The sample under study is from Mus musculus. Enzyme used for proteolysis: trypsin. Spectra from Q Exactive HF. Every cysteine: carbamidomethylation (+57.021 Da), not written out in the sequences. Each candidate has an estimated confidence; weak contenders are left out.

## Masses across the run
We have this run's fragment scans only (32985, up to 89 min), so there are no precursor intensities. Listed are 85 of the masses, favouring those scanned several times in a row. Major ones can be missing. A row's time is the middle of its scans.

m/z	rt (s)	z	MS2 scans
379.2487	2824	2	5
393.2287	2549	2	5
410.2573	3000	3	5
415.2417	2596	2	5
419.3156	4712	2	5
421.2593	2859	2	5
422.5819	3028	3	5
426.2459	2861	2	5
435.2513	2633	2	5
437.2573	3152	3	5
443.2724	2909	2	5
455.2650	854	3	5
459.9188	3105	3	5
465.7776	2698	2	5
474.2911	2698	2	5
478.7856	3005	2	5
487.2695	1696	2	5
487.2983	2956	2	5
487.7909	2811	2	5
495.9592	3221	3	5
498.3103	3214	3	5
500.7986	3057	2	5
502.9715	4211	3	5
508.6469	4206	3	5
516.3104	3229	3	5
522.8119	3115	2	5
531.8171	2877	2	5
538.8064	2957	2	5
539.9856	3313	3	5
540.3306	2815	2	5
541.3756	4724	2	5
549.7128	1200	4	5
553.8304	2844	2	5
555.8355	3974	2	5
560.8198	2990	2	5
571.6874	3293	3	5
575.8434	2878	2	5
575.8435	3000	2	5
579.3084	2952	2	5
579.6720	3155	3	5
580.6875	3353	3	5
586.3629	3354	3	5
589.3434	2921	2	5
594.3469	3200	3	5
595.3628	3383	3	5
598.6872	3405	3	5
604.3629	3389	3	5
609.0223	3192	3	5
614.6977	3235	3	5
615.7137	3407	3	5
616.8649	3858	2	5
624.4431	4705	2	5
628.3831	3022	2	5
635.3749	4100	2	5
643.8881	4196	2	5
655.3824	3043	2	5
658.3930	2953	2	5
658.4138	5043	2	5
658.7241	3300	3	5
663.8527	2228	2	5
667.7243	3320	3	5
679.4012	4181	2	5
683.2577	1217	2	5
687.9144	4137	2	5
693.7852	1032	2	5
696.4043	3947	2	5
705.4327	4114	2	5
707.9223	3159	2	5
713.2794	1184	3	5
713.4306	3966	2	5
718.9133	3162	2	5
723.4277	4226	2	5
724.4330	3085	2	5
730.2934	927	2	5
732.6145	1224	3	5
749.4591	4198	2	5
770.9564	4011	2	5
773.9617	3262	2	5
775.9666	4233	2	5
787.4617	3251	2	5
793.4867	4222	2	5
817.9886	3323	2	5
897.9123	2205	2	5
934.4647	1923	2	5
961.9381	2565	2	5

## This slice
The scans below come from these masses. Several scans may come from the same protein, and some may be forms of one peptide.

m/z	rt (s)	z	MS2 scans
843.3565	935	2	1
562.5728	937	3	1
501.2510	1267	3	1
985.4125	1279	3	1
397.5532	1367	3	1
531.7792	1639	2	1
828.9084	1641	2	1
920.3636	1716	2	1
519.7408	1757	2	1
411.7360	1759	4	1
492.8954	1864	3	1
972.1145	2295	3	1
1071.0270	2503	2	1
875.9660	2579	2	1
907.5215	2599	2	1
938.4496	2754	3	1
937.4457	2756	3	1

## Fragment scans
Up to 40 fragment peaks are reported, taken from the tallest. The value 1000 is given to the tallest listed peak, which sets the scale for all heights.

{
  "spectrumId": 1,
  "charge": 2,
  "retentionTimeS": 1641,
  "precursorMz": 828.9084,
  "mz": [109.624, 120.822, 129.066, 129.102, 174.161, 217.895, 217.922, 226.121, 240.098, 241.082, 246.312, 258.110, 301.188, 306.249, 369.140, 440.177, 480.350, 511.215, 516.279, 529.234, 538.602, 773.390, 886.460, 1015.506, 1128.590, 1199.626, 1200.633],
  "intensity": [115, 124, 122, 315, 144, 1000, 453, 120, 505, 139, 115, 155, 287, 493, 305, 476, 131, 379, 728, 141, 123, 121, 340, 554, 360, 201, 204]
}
Potential peptides:
1. EQEAAIEIQEPSANK	confident
From: PHD finger protein 3 (Phf3, B2RQG2)
Identified fragments: y5 516.279 | y9 1015.506 | b2-H2O 240.098 | b4-H2O 440.177 | b5-H2O 511.215 | y10 1128.590 | y8 886.460 | y1-H2O 129.102 | b3-H2O 369.140 | y11 M+1 1200.633 | y11 1199.626 | b2 258.110 | b5 529.234 | b2-NH3 241.082 | y7 773.390

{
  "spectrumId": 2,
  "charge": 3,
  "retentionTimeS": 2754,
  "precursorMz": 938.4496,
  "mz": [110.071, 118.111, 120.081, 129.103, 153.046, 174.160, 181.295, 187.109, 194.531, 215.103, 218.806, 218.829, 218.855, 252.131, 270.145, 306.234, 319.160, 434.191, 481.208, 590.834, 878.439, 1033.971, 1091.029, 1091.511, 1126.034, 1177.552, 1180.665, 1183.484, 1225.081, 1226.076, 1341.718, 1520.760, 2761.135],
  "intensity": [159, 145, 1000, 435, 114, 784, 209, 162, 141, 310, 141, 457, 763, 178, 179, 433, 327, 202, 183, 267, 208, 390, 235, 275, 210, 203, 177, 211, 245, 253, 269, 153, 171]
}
Potential peptides:
1. VDFPTAIGVVLERDDGSTMMEIDGDK via the M+3 peak	probable
From: Actin-like protein 6A (Actl6a, Q9Z2N8)
Identified fragments: imm F 120.081 | y1-H2O 129.103 | y19++ 1033.971 | y3 319.160 | b2 215.103 | y23++ 1225.081 | y11 1183.484 | y21++ 1126.034 | y4 434.191 | PTA internal 270.145 | a2 187.109

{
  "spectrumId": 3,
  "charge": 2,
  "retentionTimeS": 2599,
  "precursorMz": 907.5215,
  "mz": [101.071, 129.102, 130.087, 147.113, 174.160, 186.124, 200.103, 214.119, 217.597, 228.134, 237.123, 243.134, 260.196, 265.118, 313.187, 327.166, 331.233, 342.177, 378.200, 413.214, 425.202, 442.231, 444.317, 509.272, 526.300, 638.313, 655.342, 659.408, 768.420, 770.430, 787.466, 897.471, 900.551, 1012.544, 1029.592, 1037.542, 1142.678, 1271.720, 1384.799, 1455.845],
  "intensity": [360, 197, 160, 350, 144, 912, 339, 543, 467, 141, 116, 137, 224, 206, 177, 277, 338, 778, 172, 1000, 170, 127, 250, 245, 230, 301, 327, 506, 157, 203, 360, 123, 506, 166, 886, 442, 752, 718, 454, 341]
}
Potential peptides:
1. TVQTLEIELQSQLALK	confident
From: Keratin, type I cytoskeletal 24 (Krt24, A1L317) (or a close relative), a common contaminant
Identified fragments: y9 1029.592 | y10 1142.678 | y11 1271.720 | y8 900.551 | y6 659.408 | y12 1384.799 | imm Q 101.071 | y7 787.466 | y1 147.113 | y3 331.233 | y4 444.317 | y2 260.196 | y1-H2O 129.102 | QLA internal 313.187 | y1-NH3 130.087 | b7-NH3 768.420 | VQ internal 228.134 | LE internal 243.134

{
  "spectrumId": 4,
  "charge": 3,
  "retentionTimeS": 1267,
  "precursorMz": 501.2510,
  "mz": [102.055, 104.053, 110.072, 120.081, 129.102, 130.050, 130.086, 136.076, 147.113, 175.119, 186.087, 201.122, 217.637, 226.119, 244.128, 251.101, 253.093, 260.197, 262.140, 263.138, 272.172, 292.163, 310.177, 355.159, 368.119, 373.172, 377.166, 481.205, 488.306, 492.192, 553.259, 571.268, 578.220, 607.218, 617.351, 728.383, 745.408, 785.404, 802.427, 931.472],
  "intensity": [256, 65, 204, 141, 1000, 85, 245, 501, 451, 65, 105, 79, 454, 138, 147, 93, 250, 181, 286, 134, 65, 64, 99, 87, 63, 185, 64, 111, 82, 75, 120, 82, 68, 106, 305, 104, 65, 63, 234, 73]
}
Potential peptides:
1. DKEPTEGQEEVLK	confident
From: SWI/SNF complex subunit SMARCC2 (Smarcc2, Q6PDG5)
Identified fragments: y1-H2O 129.102 | y1 147.113 | y5 617.351 | imm E 102.055 | y1-NH3 130.086 | y7 802.427 | b3 373.172 | y2 260.197 | b2 244.128 | b2-H2O 226.119 | b5-H2O 553.259 | y6-NH3 728.383 | b3-H2O 355.159 | b5 571.268 | y4 488.306 | y8 931.472 | y6 745.408 | y7-NH3 785.404

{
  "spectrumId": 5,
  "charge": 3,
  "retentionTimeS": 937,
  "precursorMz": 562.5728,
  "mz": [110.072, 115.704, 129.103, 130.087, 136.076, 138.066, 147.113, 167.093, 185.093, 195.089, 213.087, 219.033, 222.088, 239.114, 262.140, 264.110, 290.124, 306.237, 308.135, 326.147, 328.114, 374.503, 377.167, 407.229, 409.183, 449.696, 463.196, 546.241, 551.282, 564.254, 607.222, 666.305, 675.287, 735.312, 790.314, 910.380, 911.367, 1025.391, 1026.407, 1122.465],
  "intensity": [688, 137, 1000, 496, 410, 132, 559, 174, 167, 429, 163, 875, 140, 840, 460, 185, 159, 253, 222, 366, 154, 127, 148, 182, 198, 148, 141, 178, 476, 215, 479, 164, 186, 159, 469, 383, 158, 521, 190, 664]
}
Potential peptides:
1. THSTHPDDEDSGPYK	confident
From: DNA-directed RNA polymerase II subunit RPB1 (Polr2a, P08775)
Identified fragments: y1-H2O 129.103 | b2 239.114 | imm H 110.072 | y10 1122.465 | y1 147.113 | y1-NH3 130.087 | y5 551.282 | imm Y 136.076 | y8 910.380 | b3 326.147 | b3-H2O 308.135 | b5 564.254 | b4-H2O 409.183 | y3 407.229 | b5-H2O 546.241 | PD-CO internal 185.093 | y6 666.305 | PD internal 213.087 | PDD internal 328.114

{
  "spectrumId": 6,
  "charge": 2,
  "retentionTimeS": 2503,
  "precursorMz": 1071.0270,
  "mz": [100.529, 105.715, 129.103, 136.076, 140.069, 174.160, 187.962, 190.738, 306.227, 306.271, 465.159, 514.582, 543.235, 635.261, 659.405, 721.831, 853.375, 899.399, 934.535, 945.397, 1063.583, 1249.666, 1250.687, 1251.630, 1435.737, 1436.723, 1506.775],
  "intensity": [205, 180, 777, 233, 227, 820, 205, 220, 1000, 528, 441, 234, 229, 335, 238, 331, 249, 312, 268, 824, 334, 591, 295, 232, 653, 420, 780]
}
Potential peptides:
1. YGEDGLAGESVEFQNLATLK	probable
From: DNA-directed RNA polymerase II subunit RPB1 (Polr2a, P08775)
Identified fragments: y14 1506.775 | y1-H2O 129.103 | y13 1435.737 | y11 1249.666 | b4 465.159 | b6 635.261 | y9 1063.583 | y8 934.535 | y6 659.405 | imm Y 136.076

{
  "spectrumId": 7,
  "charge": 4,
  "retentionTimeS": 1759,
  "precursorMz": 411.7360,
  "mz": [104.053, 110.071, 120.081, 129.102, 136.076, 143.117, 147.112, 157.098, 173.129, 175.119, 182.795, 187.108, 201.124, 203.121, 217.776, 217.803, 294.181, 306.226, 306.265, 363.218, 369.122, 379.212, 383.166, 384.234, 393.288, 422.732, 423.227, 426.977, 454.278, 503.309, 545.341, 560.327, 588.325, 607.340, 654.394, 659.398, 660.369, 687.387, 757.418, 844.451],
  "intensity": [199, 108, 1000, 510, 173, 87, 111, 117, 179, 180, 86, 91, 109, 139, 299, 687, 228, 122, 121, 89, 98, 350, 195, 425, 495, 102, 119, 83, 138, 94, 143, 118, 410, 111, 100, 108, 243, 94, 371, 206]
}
Potential peptides:
1. RVQFGVLSPDELKR	confident
From: DNA-directed RNA polymerase II subunit RPB1 (Polr2a, P08775)
Identified fragments: b2-NH3++ 120.081 | GV-CO internal 129.102 | b3 384.234 | b5 588.325 | y6 757.418 | y6++ 379.212 | y5 660.369 | y7 844.451 | y1 175.119 | LS-CO internal 173.129 | y4 545.341 | a5 560.327 | GV internal 157.098 | LS internal 201.124 | a6 659.398 | y7++ 422.732 | b6 687.387

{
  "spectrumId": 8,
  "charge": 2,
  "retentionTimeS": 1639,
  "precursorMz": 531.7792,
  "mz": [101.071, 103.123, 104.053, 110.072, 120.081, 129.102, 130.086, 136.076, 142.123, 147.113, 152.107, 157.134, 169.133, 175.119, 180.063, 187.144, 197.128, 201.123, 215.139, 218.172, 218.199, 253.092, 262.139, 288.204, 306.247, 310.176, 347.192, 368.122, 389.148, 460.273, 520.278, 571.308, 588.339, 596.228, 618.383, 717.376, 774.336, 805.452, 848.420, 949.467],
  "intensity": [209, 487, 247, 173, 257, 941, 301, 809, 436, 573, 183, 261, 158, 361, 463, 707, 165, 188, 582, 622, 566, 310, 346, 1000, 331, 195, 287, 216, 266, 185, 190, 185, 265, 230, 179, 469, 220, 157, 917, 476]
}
Potential peptides:
1. LTMEQIAEK	confident
From: DNA-directed RNA polymerase II subunit RPB1 (Polr2a, P08775)
Identified fragments: y1-H2O 129.102 | y7 848.420 | a2 187.144 | b2 215.139 | y1 147.113 | y8 949.467 | y6 717.376 | y1-NH3 130.086 | y3 347.192 | MEQ internal 389.148 | y5 588.339 | imm M 104.053 | imm Q 101.071 | y5-NH3 571.308 | y4 460.273 | b2-H2O 197.128

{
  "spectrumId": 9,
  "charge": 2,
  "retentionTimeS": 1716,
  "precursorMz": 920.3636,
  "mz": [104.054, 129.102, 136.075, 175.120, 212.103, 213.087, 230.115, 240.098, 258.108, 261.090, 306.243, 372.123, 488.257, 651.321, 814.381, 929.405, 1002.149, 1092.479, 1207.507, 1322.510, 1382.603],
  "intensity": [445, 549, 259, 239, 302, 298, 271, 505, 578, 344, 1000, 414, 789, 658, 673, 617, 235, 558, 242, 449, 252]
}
Potential peptides:
1. QEMEDDYDYYGQQR	confident
From: Zinc finger and BTB domain-containing protein 20 (Zbtb20, Q8K0L9)
Identified fragments: y4 488.257 | y6 814.381 | y5 651.321 | y7 929.405 | b2 258.108 | y8 1092.479 | b2-H2O 240.098 | y10 1322.510 | imm M 104.054 | b3-NH3 372.123 | EM internal 261.090 | a2 230.115 | imm Y 136.075 | y9 1207.507 | y1 175.120

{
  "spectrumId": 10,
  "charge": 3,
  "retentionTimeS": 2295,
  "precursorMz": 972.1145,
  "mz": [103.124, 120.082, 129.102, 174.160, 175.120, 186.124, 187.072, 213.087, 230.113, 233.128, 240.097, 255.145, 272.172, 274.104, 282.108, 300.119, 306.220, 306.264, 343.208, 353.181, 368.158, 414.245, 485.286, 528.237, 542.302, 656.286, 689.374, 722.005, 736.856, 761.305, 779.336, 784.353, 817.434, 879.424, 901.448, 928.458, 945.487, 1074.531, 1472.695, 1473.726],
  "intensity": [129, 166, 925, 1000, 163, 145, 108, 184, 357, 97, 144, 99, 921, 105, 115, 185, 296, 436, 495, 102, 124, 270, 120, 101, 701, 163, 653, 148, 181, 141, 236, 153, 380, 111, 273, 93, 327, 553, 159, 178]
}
Potential peptides:
1. GESFDSGVSSSIGTEPDSVEQQFGAAAPR via the M+2 peak	confident
From: Zinc finger and BTB domain-containing protein 20 (Zbtb20, Q8K0L9)
Identified fragments: y2 272.172 | y6 542.302 | y7 689.374 | y10 1074.531 | y3 343.208 | y8 817.434 | y9 945.487 | y4 414.245 | b8 779.336 | PDS internal 300.119 | PD internal 213.087 | y14++ 736.856 | imm F 120.082 | y1 175.120 | PDSVEQ internal 656.286 | y14 1472.695 | b8-H2O 761.305 | y5 485.286 | PDS-H2O internal 282.108 | b2 187.072 | b3 274.104 | y2-NH3 255.145 | y9-NH3 928.458

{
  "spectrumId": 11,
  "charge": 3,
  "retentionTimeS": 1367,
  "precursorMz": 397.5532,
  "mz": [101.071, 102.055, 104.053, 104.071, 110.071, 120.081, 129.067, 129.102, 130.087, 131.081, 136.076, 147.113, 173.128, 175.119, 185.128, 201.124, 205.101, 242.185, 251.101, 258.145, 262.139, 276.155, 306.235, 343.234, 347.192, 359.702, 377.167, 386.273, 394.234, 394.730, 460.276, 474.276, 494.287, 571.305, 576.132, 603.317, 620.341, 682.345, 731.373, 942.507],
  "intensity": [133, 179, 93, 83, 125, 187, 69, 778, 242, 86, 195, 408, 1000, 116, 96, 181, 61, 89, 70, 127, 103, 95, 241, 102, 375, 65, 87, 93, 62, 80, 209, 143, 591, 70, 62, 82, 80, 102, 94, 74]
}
Relative to scan 8, the neutral mass is about 128.09 Da heavier. Recurring here: that scan's y1, y3 and y4. Shifted by that mass: that scan's b2 to 343.234 (b3 here).
Potential peptides:
1. KLTMEQIAEK	confident
From: DNA-directed RNA polymerase II subunit RPB1 (Polr2a, P08775)
Identified fragments: y1-H2O 129.102 | y1 147.113 | y3 347.192 | y1-NH3 130.087 | y4 460.276 | imm E 102.055 | b4 474.276 | imm Q 101.071 | y2-H2O 258.145 | b3 343.234 | y2 276.155 | b6 731.373 | imm M 104.053 | b2 242.185 | b5 603.317 | y5-NH3 571.305

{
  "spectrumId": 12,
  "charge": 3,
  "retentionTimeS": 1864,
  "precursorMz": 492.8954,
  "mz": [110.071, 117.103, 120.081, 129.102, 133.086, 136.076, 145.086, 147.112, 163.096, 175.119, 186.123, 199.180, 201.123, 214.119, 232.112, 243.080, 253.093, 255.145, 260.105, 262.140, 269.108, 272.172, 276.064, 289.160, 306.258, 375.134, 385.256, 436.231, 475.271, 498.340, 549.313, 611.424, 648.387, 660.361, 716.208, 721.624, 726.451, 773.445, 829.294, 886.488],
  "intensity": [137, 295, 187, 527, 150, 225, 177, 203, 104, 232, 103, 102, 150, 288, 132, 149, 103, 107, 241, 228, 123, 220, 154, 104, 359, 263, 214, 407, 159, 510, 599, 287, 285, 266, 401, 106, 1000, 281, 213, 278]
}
Potential peptides:
1. HMCDGDIVIFNR	confident
From: DNA-directed RNA polymerase II subunit RPB1 (Polr2a, P08775)
Identified fragments: y4 549.313 | y3 436.231 | b6 716.208 | y5 648.387 | y1 175.119 | b7 829.294 | imm F 120.081 | y2++ 145.086 | imm H 110.071 | b2 269.108 | y2 289.160

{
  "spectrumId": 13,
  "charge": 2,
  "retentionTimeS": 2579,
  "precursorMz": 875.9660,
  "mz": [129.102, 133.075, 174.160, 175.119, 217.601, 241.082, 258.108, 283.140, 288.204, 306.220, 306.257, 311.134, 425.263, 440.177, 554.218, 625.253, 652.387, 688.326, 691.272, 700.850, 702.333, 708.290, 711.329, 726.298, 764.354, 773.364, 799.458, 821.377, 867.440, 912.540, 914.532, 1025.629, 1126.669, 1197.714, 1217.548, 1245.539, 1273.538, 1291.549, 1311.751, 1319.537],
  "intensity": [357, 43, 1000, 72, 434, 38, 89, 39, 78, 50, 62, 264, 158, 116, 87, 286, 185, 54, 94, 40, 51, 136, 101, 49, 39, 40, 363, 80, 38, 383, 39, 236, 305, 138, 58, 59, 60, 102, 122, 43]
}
Potential peptides:
1. [Gln->pyro-Glu]-QAQENATLLFNIHLR	confident
From: DNA-directed RNA polymerase II subunit RPB1 (Polr2a, P08775)
Identified fragments: y7 912.540 | y6 799.458 | y9 1126.669 | b6 625.253 | b3 311.134 | y8 1025.629 | y5 652.387 | y3 425.263 | y10 1197.714 | b7-H2O 708.290 | y11 1311.751 | b4 440.177 | QE internal 258.108 | b5 554.218 | b8-H2O 821.377 | y2 288.204 | y1 175.119 | b7 726.298 | a3 283.140 | prec-NH3++ 867.440

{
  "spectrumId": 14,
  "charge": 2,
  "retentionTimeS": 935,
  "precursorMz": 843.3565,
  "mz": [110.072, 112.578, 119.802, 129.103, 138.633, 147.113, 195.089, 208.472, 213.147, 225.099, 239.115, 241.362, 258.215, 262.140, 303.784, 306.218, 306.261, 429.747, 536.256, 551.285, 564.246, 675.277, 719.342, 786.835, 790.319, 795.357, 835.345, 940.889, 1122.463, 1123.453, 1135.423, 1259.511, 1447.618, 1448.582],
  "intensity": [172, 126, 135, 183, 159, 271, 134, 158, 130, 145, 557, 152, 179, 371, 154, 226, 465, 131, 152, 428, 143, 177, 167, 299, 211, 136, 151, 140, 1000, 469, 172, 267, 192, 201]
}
Same neutral mass as scan 5, in a different charge state and at about the same time. Shared peaks include scan 5's b2, b5, y1, y5 and y10.
Potential peptides:
1. THSTHPDDEDSGPYK	probable
From: DNA-directed RNA polymerase II subunit RPB1 (Polr2a, P08775)
Identified fragments: y10 1122.463 | b2 239.115 | y5 551.285 | y1 147.113 | y11 1259.511 | y13 1447.618 | y1-H2O 129.103 | b10 1135.423 | imm H 110.072 | a5 536.256 | HS internal 225.099 | b5 564.246 | y7 795.357

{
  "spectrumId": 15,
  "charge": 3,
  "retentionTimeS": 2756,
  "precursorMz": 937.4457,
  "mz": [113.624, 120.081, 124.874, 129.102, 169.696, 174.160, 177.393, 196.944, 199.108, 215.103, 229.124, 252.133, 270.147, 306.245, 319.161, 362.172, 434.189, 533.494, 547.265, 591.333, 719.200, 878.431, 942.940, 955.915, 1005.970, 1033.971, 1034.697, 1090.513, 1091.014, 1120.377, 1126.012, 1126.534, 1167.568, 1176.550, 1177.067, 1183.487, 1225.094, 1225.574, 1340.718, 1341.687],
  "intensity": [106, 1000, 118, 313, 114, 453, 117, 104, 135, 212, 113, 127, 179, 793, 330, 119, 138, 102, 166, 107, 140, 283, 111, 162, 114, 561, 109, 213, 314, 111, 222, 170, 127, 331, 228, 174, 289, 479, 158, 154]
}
Potential peptides:
1. VDFPTAIGVVLERDDGSTMMEIDGDK	probable
From: Actin-like protein 6A (Actl6a, Q9Z2N8)
Identified fragments: imm F 120.081 | y19++ 1033.971 | y22++ 1176.550 | y3 319.161 | y20++ M+1 1091.014 | y1-H2O 129.102 | y23++ 1225.094 | y21++ 1126.012 | y20++ 1090.513 | b2 215.103 | PTA internal 270.147 | y11 1183.487 | y5 547.265 | y17++ 955.915 | y4 434.189 | PT internal 199.108 | y22-H2O++ 1167.568 | PTA-H2O internal 252.133 | b3 362.172

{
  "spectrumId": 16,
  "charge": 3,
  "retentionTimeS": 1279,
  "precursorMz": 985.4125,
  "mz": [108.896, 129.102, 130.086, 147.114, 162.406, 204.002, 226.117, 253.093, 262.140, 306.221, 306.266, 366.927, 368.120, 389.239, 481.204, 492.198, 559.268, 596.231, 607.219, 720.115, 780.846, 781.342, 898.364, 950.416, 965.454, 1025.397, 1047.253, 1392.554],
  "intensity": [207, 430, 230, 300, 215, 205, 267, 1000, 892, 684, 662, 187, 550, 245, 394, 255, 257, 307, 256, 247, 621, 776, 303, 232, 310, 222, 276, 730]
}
Potential peptides: no reliable match

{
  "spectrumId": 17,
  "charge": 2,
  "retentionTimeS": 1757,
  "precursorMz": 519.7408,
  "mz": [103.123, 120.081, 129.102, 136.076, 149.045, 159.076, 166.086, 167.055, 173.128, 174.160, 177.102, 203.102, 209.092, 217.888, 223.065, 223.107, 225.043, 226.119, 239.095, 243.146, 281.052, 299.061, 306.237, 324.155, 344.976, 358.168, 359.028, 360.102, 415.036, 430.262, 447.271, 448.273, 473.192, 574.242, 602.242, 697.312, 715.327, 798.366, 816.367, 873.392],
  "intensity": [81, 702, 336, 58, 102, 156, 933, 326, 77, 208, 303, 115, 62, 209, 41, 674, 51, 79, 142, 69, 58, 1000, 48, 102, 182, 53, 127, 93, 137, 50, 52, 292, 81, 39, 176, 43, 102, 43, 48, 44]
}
Potential peptides: no confident match

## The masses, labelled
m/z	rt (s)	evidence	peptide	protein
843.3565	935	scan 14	THSTHPDDEDSGPYK	Polr2a
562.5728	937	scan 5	THSTHPDDEDSGPYK	Polr2a
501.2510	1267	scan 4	DKEPTEGQEEVLK	Smarcc2
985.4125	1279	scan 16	unknown	-
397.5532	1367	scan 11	KLTMEQIAEK	Polr2a
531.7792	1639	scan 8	LTMEQIAEK	Polr2a
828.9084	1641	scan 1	EQEAAIEIQEPSANK	Phf3
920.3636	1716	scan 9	QEMEDDYDYYGQQR	Zbtb20
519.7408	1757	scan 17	unknown	-
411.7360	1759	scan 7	RVQFGVLSPDELKR	Polr2a
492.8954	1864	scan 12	HMCDGDIVIFNR	Polr2a
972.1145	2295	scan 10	GESFDSGVSSSIGTEPDSVEQQFGAAAPR via the M+2 peak	Zbtb20
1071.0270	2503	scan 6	YGEDGLAGESVEFQNLATLK	Polr2a
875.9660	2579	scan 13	[Gln->pyro-Glu]-QAQENATLLFNIHLR	Polr2a
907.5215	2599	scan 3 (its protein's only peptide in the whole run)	TVQTLEIELQSQLALK	Krt24 (or a close relative), a contaminant (rests on one peptide)
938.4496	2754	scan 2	VDFPTAIGVVLERDDGSTMMEIDGDK via the M+3 peak	Actl6a
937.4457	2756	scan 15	VDFPTAIGVVLERDDGSTMMEIDGDK	Actl6a

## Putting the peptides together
- Scans 5, 6, 7, 8, 11, 12, 13 and 14: 7 peptides of DNA-directed RNA polymerase II subunit RPB1 (Polr2a, P08775). These scans cover residues 20-33, 449-460, 605-619, 891-910, 1032-1046 and 1225-1234 of its 1970 residues.
- Scans 9 and 10: 2 peptides of Zinc finger and BTB domain-containing protein 20 (Zbtb20, Q8K0L9). These scans cover residues 331-344 and 372-400 of its 741 residues.